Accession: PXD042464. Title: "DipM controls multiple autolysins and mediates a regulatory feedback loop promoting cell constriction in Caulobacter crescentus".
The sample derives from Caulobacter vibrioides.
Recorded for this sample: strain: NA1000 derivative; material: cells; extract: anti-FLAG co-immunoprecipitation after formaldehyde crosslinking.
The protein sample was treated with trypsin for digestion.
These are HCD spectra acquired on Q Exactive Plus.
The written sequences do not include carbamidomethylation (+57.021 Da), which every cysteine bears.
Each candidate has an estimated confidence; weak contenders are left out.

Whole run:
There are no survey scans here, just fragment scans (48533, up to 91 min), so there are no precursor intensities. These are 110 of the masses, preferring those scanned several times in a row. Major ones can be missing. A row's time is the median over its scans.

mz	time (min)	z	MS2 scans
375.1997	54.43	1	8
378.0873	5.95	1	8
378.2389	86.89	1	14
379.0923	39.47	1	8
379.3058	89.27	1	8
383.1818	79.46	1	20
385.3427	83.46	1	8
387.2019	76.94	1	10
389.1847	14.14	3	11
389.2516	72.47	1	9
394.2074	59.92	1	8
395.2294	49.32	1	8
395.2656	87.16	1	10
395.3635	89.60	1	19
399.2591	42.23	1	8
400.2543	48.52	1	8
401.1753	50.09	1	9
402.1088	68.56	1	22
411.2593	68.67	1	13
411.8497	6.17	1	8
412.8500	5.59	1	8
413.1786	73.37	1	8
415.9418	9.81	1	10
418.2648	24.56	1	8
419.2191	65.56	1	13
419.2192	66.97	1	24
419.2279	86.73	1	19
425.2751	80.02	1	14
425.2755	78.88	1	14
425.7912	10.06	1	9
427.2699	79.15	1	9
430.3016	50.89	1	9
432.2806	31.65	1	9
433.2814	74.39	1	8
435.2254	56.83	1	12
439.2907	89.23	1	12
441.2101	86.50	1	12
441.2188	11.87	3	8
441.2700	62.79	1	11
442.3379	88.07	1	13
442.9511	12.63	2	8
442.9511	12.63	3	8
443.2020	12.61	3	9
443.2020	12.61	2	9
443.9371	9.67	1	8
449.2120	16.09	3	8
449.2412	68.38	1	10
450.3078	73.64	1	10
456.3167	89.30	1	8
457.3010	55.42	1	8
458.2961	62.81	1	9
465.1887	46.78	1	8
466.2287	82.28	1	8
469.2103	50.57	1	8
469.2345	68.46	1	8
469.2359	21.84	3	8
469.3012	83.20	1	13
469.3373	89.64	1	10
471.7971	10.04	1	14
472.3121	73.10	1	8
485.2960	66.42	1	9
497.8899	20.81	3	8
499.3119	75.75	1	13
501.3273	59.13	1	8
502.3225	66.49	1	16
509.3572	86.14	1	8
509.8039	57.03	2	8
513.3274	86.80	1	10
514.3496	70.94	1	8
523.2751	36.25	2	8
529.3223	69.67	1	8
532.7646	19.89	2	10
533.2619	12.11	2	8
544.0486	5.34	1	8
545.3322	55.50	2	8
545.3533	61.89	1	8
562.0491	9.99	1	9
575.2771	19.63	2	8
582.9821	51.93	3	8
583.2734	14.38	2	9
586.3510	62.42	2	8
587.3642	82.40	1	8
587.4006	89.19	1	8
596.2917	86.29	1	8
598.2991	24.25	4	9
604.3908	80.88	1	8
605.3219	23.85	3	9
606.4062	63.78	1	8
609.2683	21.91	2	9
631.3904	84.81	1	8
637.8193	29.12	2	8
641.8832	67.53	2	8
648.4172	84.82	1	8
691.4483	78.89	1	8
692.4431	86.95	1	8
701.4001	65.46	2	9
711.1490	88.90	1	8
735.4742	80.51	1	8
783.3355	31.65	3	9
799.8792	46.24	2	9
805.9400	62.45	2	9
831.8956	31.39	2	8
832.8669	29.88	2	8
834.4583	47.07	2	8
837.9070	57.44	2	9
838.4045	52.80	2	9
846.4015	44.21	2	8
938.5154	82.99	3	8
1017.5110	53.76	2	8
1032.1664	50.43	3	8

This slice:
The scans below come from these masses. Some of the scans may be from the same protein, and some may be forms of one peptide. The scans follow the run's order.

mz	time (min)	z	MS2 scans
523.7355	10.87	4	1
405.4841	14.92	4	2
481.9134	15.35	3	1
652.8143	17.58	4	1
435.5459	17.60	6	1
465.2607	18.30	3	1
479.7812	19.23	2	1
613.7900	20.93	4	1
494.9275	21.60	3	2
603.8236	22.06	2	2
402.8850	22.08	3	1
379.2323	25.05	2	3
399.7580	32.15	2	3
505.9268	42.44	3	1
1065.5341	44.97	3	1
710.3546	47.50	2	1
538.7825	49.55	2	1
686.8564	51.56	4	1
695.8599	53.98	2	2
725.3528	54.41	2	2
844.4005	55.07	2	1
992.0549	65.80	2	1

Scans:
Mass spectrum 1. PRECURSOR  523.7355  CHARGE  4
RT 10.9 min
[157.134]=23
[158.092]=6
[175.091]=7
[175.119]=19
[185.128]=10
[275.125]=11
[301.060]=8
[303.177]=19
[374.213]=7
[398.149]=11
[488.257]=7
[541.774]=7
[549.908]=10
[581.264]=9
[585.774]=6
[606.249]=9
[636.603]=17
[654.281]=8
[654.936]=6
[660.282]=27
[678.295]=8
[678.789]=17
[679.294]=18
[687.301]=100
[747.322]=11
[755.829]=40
First choice: LAMEHHPDRNGGCENAAGR, probability 99%
Explained peaks: y(13)^2+ 687.301; y(14)^2+ 755.829; y(18)^3+ 660.282; a(2) 157.134; y(1) 175.119; y(3) 303.177; y(13)-NH3^2+ isotope 679.294; y(17)^3+ 636.603; y(13)-NH3^2+ 678.789; int(MEH) 398.149; y(14)-NH3^2+ 747.322; int(HH) 275.125; b(2) 185.128; y(15)^3+ 549.908; y(11)^2+ 581.264; y(13)-H2O^2+ 678.295; y(4) 374.213; y(5) 488.257; y(1)-NH3 158.092

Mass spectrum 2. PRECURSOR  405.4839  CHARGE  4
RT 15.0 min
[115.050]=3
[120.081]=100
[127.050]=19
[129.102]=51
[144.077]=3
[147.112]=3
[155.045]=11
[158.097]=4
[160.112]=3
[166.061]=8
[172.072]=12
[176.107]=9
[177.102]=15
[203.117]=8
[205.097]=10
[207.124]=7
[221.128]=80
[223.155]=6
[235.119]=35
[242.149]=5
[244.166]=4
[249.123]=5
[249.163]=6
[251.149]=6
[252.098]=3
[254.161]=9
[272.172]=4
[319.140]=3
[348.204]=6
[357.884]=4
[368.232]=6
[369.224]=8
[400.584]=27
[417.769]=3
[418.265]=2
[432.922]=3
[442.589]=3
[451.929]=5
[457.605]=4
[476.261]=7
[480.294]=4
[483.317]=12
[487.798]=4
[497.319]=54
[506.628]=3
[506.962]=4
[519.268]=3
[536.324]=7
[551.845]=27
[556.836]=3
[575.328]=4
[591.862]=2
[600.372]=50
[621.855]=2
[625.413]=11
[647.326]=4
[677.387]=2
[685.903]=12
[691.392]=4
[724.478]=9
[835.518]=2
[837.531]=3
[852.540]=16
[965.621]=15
First choice: TFGNPHIQVKPRPK, probability 99%
Explained peaks: F immonium 120.081; a(2) 221.128; y(4) 497.319; y(1)-H2O 129.102; y(10)^2+ 600.372; int(PH) 235.119; y(10)^3+ 400.584; y(9)^2+ 551.845; y(7) 852.540; int(FG-CO) 177.102; y(8) 965.621; y(12)^2+ 685.903; int(GN) 172.072; y(8)^2+ 483.317; y(5) 625.413; int(FG) 205.097; y(6) 724.478; int(PR) 254.161; int(PHIQ) 476.261; int(PH-CO) 207.124; int(HI) 251.149; y(4)^2+ 249.163; y(9)^3+ 368.232; int(HI-CO) 223.155; int(PHI) 348.204; b(2) 249.123; int(IQ) 242.149; y(2) 244.166; int(PHIQV) 575.328; y(12)^3+ 457.605; y(4)-NH3 480.294; y(13)^3+ isotope 506.962; b(6)-NH3^2+ 319.140; int(GN-CO) 144.077; y(13)^3+ 506.628; y(1) 147.112; y(7)-NH3^2+ 418.265; y(7)-NH3 835.518; y(10)-NH3^2+ 591.862; y(12)-NH3^2+ 677.387

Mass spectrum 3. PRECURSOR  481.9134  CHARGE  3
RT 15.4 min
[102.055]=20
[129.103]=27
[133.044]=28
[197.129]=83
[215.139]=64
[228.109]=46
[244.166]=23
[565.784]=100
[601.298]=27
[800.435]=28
First choice: ELAGLCGEKQNPK, probability 90%
Explained peaks: y(10)^2+ 565.784; a(2) 215.139; y(7) 800.435; C(cam) immonium 133.044; y(11)^2+ 601.298; y(1)-H2O 129.103; y(2) 244.166; a(1) 102.055

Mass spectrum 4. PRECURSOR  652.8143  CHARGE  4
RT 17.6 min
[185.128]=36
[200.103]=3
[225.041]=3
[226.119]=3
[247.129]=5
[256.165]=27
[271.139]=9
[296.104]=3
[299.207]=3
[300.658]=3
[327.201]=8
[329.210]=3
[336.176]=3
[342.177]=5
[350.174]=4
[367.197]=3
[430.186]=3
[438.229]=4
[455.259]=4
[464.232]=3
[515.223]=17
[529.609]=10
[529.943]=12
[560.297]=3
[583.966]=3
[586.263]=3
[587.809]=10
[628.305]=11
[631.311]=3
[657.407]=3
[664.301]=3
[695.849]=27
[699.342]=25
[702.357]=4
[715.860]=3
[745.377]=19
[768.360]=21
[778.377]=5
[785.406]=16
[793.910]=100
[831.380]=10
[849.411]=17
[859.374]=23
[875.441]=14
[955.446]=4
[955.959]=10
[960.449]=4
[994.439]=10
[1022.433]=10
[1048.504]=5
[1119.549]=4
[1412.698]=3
First choice: GRDGEIACYPVSENHHEGGVLRR, probability 90%
Explained peaks: y(14)^2+ 793.910; y(12)^2+ 695.849; b(7) 699.342; b(8) 859.374; y(13)^2+ 745.377; b(5) 515.223; y(14)-NH3^2+ 785.406; y(15)^2+ 875.441; y(14)^3+ isotope 529.943; b(6) 628.305; a(9) 994.439; y(14)^3+ 529.609; y(10)^2+ 587.809; b(9) 1022.433; a(8) 831.380; y(16)^2+ 955.446; b(7)^2+ 350.174; int(PVSENH) 664.301; y(12)^3+ 464.232; b(8)^2+ 430.186; y(6) 657.407; y(15)^3+ 583.966; y(6)^2+ 329.210
Likely co-fragmented peptide: LAAAQAAM(ox)ANKVE, charge 2, m/z 652.34; its peaks: b(2) 185.128; y(2) 247.129; b(3) 256.165; b(4) 327.201; b(5) 455.259; y(7) 778.377; y(8) 849.411; y(10) 1048.504; y(11) 1119.549

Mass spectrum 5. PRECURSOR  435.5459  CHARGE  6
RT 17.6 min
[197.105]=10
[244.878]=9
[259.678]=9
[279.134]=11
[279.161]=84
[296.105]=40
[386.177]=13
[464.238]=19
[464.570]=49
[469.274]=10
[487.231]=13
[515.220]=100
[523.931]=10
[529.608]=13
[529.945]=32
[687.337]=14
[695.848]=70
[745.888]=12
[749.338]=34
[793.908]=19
Same neutral mass as scan 4, at another charge and at about the same time. The peaks in common include that scan's b(5), y(12)^2+, y(12)^3+, y(14)^2+ and y(14)^3+.
First choice: GRDGEIACYPVSENHHEGGVLRR, probability 60% or anything else, probability 40%
Explained peaks: b(5) 515.220; y(12)^2+ 695.848; y(12)^3+ 464.238; y(14)^2+ 793.908; y(12)-NH3^2+ 687.337; y(14)^3+ 529.608; b(4) 386.177; b(2)-NH3 197.105

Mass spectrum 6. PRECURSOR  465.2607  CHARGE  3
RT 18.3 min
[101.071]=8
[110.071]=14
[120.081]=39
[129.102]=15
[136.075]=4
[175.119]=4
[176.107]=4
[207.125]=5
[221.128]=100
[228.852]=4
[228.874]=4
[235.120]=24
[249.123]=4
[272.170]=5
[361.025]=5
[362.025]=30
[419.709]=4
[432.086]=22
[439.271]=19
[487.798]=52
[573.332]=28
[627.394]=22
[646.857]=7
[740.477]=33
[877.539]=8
Relative to scan 2, this peptide measures about 225.15 Da lighter. Shared peaks include scan 2's b(2). Moved by the same mass, divided by the ion's charge: scan 2's y(4) to 272.170 (y(2) here), y(7) to 627.394 (y(5) here), y(8) to 740.477 (y(6) here), y(9)^2+ to 439.271 (y(7)^2+ here), y(10)^2+ to 487.798 (y(8)^2+ here).
First choice: TFGNPHIQVKPR, probability 99%
Explained peaks: a(2) 221.128; y(8)^2+ 487.798; F immonium 120.081; y(6) 740.477; y(10)^2+ 573.332; int(PH) 235.120; y(5) 627.394; y(7)^2+ 439.271; H immonium 110.071; Q immonium 101.071; y(7) 877.539; y(11)^2+ 646.857; y(2) 272.170; int(PH-CO) 207.125; b(2) 249.123; y(1) 175.119

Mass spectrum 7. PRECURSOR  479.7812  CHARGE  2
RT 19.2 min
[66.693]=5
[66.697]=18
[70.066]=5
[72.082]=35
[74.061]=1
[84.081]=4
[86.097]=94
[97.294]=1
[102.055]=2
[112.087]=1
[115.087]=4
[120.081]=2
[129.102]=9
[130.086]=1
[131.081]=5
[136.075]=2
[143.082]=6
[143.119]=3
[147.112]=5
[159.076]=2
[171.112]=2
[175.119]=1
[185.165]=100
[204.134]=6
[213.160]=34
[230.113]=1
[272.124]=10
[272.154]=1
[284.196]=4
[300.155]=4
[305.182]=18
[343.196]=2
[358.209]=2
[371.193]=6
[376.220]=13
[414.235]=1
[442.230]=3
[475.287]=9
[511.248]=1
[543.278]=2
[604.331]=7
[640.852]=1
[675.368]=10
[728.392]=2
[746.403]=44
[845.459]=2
First choice: LVAAEVATGK, probability 99%
Explained peaks: a(2) 185.165; L/I immonium 86.097; y(8) 746.403; V immonium 72.082; b(2) 213.160; y(3) 305.182; y(4) 376.220; y(7) 675.368; int(AAE) 272.124; y(5) 475.287; y(1)-H2O 129.102; y(6) 604.331; int(AA) 143.082; int(VAAE) 371.193; y(2) 204.134; int(TG-CO) 131.081; y(1) 147.112; b(3) 284.196; K-NH3 immonium 84.081; int(AA-CO) 115.087; int(AEV) 300.155; int(VA-CO) 143.119; int(TG) 159.076; y(4)-H2O 358.209; y(8)-H2O 728.392; E immonium 102.055; int(VA) 171.112; y(9)-H2O^2+ 414.235; y(1)-NH3 130.086; T immonium 74.061; int(ATG) 230.113

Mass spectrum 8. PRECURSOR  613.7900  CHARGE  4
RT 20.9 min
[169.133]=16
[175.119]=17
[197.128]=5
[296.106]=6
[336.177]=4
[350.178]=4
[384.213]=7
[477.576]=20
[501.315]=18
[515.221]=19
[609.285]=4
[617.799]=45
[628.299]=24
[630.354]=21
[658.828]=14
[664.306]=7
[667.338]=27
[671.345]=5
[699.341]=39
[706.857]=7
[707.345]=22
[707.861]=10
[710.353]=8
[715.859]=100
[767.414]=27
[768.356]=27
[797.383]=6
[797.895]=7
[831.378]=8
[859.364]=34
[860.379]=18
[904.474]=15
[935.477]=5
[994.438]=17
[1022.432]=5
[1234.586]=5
Against scan 4, this peptide measures about 156.10 Da lighter. The peaks in common include that scan's b(5), b(6), b(7), b(7)^2+, b(8) and b(9). Shifted by that mass, divided by the ion's charge: that scan's y(6) to 501.315 (y(5) here), y(12)^2+ to 617.799 (y(11)^2+ here), y(13)^2+ to 667.338 (y(12)^2+ here), y(14)^2+ to 715.859 (y(13)^2+ here), y(14)^3+ to 477.576 (y(13)^3+ here).
First choice: GRDGEIACYPVSENHHEGGVLR, probability 99%
Explained peaks: y(13)^2+ 715.859; y(11)^2+ 617.799; b(7) 699.341; b(8) 859.364; y(7) 767.414; y(12)^2+ 667.338; b(6) 628.299; y(13)-NH3^2+ 707.345; y(6) 630.354; y(13)^3+ 477.576; b(5) 515.221; y(5) 501.315; y(1) 175.119; a(9) 994.438; int(PV-CO) 169.133; y(8) 904.474; y(12)-NH3^2+ 658.828; a(8) 831.378; y(13)-H2O^2+ 706.857; y(7)^2+ 384.213; int(PVSENH) 664.306; y(14)^2+ 797.383; y(11) 1234.586; b(9) 1022.432; int(PV) 197.128; a(7) 671.345; b(7)^2+ 350.178; prec-H2O^4+ 609.285

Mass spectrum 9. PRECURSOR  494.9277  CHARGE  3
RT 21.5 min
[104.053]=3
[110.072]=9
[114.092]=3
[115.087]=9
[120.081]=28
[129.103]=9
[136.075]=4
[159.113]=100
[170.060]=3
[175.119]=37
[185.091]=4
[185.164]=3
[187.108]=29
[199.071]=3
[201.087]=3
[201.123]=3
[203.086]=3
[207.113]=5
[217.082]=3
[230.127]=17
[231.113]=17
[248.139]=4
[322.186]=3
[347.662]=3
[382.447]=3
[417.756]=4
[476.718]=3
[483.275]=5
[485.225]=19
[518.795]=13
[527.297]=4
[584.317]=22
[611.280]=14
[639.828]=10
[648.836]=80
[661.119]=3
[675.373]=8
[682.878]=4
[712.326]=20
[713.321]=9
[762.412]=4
First choice: SVEMAMAHRVPVR, probability 99%
Explained peaks: a(2) 159.113; y(11)^2+ 648.836; y(1) 175.119; b(2) 187.108; y(10)^2+ 584.317; y(9)^2+ 518.795; y(11)-H2O^2+ 639.828; H immonium 110.072; y(8)^2+ 483.275; y(7)^2+ 417.756; int(MA) 203.086; M immonium 104.053

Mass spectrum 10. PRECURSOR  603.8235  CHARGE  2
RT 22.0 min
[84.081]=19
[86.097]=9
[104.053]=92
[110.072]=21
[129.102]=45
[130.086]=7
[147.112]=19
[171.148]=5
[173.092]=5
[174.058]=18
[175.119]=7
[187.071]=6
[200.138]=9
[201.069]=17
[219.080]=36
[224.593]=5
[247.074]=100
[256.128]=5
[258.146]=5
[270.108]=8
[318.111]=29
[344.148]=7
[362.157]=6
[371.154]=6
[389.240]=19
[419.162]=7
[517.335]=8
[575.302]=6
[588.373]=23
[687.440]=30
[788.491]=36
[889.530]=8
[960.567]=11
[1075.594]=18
First choice: MDATTVAKLEK, probability 99%
Explained peaks: b(2) 247.074; M immonium 104.053; y(1)-H2O 129.102; y(7) 788.491; a(2) 219.080; y(6) 687.440; b(3) 318.111; y(5) 588.373; y(3) 389.240; y(1) 147.112; K-NH3 immonium 84.081; y(10) 1075.594; y(9) 960.567; L/I immonium 86.097; int(AK) 200.138; y(4) 517.335; y(8) 889.530; b(4) 419.162; y(1)-NH3 130.086; int(DA) 187.071; y(2)-H2O 258.146; int(AT) 173.092

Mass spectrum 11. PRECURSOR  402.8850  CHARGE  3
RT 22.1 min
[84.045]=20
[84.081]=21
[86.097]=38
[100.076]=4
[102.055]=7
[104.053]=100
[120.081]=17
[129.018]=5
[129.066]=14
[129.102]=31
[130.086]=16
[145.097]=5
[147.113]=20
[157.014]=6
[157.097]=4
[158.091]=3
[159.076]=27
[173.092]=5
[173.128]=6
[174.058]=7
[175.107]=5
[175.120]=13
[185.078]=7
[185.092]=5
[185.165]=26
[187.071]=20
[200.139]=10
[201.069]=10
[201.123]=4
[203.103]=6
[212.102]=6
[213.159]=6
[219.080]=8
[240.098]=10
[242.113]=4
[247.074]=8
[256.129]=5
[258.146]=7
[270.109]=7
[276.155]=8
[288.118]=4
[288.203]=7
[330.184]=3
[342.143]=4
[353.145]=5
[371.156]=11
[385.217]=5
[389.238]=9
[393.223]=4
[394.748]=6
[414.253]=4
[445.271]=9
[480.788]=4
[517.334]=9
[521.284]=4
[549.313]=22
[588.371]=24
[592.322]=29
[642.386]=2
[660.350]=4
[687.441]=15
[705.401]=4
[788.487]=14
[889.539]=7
The same neutral mass as scan 10, in a different charge state and at about the same time. The peaks in common include that scan's b(2), y(1), y(3), y(4), y(5), y(6), y(7) and y(8).
First choice: MDATTVAKLEK, probability 99%
Explained peaks: M immonium 104.053; L/I immonium 86.097; y(1)-H2O 129.102; int(DA-CO) 159.076; y(5) 588.371; K-NH3 immonium 84.081; int(DA) 187.071; y(1) 147.113; E-H2O immonium 84.045; y(1)-NH3 130.086; y(6) 687.441; y(7) 788.487; int(AK) 200.139; y(3) 389.238; y(4) 517.334; y(8)^2+ 445.271; b(2) 247.074; a(2) 219.080; y(2) 276.155; y(8) 889.539; int(DAT-H2O) 270.109; E immonium 102.055; y(2)-H2O 258.146; y(7)^2+ 394.748; int(TV-CO) 173.128; int(TT) 203.103; int(AT-CO) 145.097; int(TT-H2O) 185.092; int(AT) 173.092; int(TT-CO) 175.107; int(TV) 201.123; int(DAT) 288.118; y(9)^2+ 480.788

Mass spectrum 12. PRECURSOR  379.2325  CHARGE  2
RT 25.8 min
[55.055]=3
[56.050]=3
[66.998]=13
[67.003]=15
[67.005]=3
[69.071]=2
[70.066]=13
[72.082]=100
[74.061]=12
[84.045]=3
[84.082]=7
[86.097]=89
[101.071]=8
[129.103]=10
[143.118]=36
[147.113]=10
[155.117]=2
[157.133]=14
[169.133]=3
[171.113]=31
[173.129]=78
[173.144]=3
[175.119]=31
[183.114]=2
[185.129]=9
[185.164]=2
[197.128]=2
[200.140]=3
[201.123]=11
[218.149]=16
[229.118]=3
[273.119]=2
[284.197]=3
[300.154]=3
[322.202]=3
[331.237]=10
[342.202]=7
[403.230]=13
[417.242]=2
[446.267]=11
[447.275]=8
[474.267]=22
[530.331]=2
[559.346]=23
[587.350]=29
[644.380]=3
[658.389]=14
First choice: VALALDR, probability 99%
Explained peaks: V immonium 72.082; L/I immonium 86.097; a(2) 143.118; y(1) 175.119; b(2) 171.113; y(5) 587.350; y(4) 474.267; y(6) 658.389; int(AL-CO) 157.133; y(3) 403.230; int(LD-CO) 201.123; int(AL) 185.129; int(LD) 229.118; int(ALD) 300.154; b(3) 284.197; y(2)-NH3 273.119

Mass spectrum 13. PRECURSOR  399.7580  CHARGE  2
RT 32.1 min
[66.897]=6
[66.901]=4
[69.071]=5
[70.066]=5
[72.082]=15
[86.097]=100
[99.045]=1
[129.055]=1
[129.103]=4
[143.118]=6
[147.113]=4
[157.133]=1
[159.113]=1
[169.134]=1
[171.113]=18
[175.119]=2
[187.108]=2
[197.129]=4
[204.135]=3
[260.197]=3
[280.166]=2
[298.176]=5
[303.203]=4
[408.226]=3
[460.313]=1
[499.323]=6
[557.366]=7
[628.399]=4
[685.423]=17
First choice: IGAPSLLK, probability 99%
Explained peaks: L/I immonium 86.097; b(2) 171.113; y(7) 685.423; y(5) 557.366; a(2) 143.118; int(PSL) 298.176; P immonium 70.066; y(6) 628.399; y(1)-H2O 129.103; y(1) 147.113; y(2) 260.197; b(5)-H2O 408.226; int(PSL-H2O) 280.166; y(4) 460.313

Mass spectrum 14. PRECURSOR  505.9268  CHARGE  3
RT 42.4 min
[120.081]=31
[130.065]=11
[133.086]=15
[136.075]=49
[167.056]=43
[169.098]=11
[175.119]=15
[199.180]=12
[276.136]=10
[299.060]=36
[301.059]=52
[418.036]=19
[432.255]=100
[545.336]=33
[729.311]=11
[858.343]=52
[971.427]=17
First choice: MRDYYEILGVTR, probability 90%
Explained peaks: y(4) 432.255; b(6) 858.343; Y immonium 136.075; y(5) 545.336; b(7) 971.427; y(1) 175.119; b(5) 729.311

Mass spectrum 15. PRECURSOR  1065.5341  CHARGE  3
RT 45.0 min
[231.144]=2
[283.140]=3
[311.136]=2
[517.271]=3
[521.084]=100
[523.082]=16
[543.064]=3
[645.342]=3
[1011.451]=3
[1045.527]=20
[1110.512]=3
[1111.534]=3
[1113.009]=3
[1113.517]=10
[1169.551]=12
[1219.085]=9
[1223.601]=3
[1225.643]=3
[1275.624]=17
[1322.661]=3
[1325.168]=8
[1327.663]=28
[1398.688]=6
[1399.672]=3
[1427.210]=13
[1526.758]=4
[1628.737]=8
First choice: AAAQGFVLVINNRPDGEDPGQPSSASVEAAAR, probability 90%
Explained peaks: y(14) 1327.663; y(11) 1045.527; y(25)^2+ 1275.624; y(28)^2+ 1427.210; y(23)^2+ 1169.551; y(24)^2+ 1219.085; y(26)^2+ 1325.168; y(17) 1628.737; y(27)^2+ 1398.688; y(30)^2+ 1526.758; y(5) 517.271; b(7) 645.342; y(22)^2+ 1113.009; int(PGQ) 283.140

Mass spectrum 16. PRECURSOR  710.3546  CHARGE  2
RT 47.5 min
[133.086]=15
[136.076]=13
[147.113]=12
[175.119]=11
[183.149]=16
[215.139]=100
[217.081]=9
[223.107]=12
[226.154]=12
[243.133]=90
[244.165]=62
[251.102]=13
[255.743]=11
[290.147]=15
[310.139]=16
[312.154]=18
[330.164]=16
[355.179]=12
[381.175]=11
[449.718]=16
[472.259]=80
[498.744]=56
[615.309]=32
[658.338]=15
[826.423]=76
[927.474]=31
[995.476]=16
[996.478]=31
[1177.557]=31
First choice: LESYTPAWPMPK, probability 99%
Explained peaks: a(2) 215.139; b(2) 243.133; y(4) 472.259; y(7) 826.423; y(2) 244.165; y(8) 927.474; y(10) 1177.557; b(3)-H2O 312.154; b(3) 330.164; y(5) 658.338; int(SY) 251.102; Y immonium 136.076; int(SY-CO) 223.107; y(2)-H2O 226.154; y(1) 147.113; int(ES) 217.081

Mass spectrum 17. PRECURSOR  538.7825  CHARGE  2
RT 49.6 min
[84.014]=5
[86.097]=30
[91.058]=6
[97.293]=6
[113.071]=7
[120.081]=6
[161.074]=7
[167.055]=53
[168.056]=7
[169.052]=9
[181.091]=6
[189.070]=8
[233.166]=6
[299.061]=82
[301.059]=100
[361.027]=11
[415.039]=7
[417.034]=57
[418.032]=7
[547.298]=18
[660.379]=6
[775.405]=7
First choice: GMIDLPAGFR, probability 90%
Explained peaks: L/I immonium 86.097; y(5) 547.298; b(2) 189.070; a(2) 161.074; y(7) 775.405; y(6) 660.379; F immonium 120.081

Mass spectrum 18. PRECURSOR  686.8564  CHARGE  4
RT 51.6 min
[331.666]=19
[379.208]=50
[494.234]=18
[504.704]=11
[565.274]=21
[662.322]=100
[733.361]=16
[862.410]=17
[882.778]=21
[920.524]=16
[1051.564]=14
First choice: VSDAEAAFDKIGRQPAILEAPADFGR, probability 60% or anything else, probability 40%
Explained peaks: y(6) 662.322; y(3) 379.208; y(5) 565.274; y(6)^2+ 331.666; y(4) 494.234; y(8) 862.410; y(7) 733.361

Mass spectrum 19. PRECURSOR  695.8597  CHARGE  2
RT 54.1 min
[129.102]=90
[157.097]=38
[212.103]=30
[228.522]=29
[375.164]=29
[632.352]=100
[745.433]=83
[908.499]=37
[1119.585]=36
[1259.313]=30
First choice: GVDPNYLAWSLR, probability 90%
Explained peaks: y(5) 632.352; a(2) 129.102; y(6) 745.433; b(2) 157.097; y(7) 908.499; y(9) 1119.585; int(PN) 212.103; int(PNY) 375.164

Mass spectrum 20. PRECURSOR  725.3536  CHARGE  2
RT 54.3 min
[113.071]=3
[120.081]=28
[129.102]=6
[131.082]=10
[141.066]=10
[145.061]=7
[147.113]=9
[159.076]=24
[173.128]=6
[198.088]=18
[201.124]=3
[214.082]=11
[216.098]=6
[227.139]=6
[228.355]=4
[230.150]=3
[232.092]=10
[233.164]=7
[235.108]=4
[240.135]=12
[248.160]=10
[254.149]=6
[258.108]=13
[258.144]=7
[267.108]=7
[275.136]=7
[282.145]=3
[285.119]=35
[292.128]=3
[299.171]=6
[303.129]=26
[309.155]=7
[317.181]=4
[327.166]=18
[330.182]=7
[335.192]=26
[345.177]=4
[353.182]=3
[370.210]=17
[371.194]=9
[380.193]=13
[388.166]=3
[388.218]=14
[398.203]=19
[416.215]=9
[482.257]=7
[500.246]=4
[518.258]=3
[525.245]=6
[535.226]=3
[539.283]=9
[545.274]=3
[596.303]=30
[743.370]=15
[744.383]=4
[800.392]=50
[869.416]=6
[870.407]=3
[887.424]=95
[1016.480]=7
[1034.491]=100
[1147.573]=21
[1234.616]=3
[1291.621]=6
First choice: ASGSLFSGFGGFSTK, probability 99%
Explained peaks: y(10) 1034.491; y(9) 887.424; y(8) 800.392; b(4)-H2O 285.119; y(6) 596.303; F immonium 120.081; b(4) 303.129; y(3) 335.192; b(2) 159.076; y(11) 1147.573; b(5)-H2O 398.203; b(3)-H2O 198.088; y(7) 743.370; a(5) 388.218; int(GSL-H2O) 240.135; int(SGS-H2O) 214.082; int(SGS) 232.092; a(2) 131.082; y(2) 248.160; b(2)-H2O 141.066; y(1) 147.113; y(5) 539.283; b(5) 416.215; y(10)-H2O 1016.480; y(4) 482.257; a(4) 275.136; int(SG) 145.061; int(GSL) 258.144; b(3) 216.098; y(9)-H2O 869.416; y(1)-H2O 129.102; int(SL-CO) 173.128; y(13) 1291.621; y(3)-H2O 317.181; int(FS) 235.108; int(SGSL) 345.177; b(6)-H2O 545.274; int(FSG) 292.128; int(SL) 201.124; y(2)-H2O 230.150; y(12) 1234.616

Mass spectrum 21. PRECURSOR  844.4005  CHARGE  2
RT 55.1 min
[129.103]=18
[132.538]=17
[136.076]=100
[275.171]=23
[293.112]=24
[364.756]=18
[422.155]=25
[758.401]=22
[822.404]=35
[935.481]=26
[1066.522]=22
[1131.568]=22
First choice: ISYEEMLEM(ox)ASLGAK, probability 90%
Explained peaks: Y immonium 136.076; y(8) 822.404; y(9) 935.481; int(YEE) 422.155; int(YE) 293.112; y(3) 275.171; y(8)-CH4SO 758.401; y(10) 1066.522; y(11)-CH4SO 1131.568; y(1)-H2O 129.103

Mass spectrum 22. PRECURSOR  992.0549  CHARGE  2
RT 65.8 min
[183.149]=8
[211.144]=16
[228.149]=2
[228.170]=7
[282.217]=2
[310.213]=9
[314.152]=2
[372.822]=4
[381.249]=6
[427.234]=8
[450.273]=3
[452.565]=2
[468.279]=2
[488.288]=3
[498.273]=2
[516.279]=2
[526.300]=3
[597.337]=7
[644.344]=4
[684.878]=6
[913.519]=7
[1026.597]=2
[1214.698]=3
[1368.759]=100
First choice: ASFPLVPGSTIGVLGGGQLGR, probability 90%
Explained peaks: y(15) 1368.759; int(PL) 211.144; int(PLV) 310.213; int(PL-CO) 183.149; b(6)-H2O 597.337; y(10) 913.519; y(15)^2+ 684.878; y(7) 644.344; a(5) 488.288; y(13) 1214.698; b(5) 516.279; y(11) 1026.597; b(5)-H2O 498.273

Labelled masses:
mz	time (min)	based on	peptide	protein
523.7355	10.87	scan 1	LAMEHHPDRNGGCENAAGR	dnaJ
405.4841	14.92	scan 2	TFGNPHIQVKPRPK	DUF3126 domain-containing protein (A0A0H3C9V5)
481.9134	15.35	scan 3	ELAGLCGEKQNPK	dnaJ
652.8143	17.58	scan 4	GRDGEIACYPVSENHHEGGVLRR	purK
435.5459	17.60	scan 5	GRDGEIACYPVSENHHEGGVLRR (uncertain)	purK, if the peptide is right
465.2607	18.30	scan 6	TFGNPHIQVKPR	DUF3126 domain-containing protein (A0A0H3C9V5)
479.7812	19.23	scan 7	LVAAEVATGK	Aspartokinase (A0A0H3C6R1)
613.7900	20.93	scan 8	GRDGEIACYPVSENHHEGGVLR	purK
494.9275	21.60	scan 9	SVEMAMAHRVPVR	Aspartokinase (A0A0H3C6R1)
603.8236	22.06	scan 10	MDATTVAKLEK	DUF3126 domain-containing protein (A0A0H3C9V5)
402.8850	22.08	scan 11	MDATTVAKLEK	DUF3126 domain-containing protein (A0A0H3C9V5)
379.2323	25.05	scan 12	VALALDR	podJ
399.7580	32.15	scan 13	IGAPSLLK	purK
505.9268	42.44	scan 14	MRDYYEILGVTR	dnaJ
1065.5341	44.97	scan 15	AAAQGFVLVINNRPDGEDPGQPSSASVEAAAR	Phosphatase (A0A0H3C6T6)
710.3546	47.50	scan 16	LESYTPAWPMPK	phosphoserine transaminase (A0A0H3CCZ2)
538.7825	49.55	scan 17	GMIDLPAGFR	dTDP-glucose 4,6-dehydratase (A0A0H3C7C2)
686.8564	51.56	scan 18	VSDAEAAFDKIGRQPAILEAPADFGR (uncertain)	purK, if the peptide is right
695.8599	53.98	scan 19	GVDPNYLAWSLR	Type I restriction-modification system specificity subunit (A0A0H3C7H7)
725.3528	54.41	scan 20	ASGSLFSGFGGFSTK	podJ
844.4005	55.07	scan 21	ISYEEMLEM(ox)ASLGAK	Aspartokinase (A0A0H3C6R1)
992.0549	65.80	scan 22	ASFPLVPGSTIGVLGGGQLGR	purK

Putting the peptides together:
- Scans 1, 3 and 14: 3 peptides of Chaperone protein DnaJ (dnaJ, P22305). These scans cover residues 1-12, 26-44 and 355-367 of its 385 residues.
- Scans 2, 6, 10 and 11: 3 peptides of DUF3126 domain-containing protein (CCNA_02732, A0A0H3C9V5). These scans cover residues 1-11 and 16-29 of its 68 residues.
- Scans 4, 8, 13 and 22: 4 peptides of N5-carboxyaminoimidazole ribonucleotide synthase (purK, A0A0H3CBG8). These scans cover residues 2-22, 142-149 and 200-222 of its 361 residues. Scans 5 and 18 may belong here too.
- Scans 7, 9 and 21: 3 peptides of Aspartokinase (CCNA_00886, A0A0H3C6R1). These scans cover residues 25-34, 199-213 and 219-231 of its 415 residues.
- Scans 12 and 20: 2 peptides of Localization factor PodJL (podJ, B8GXA0). These scans cover residues 86-92 and 615-629 of its 974 residues.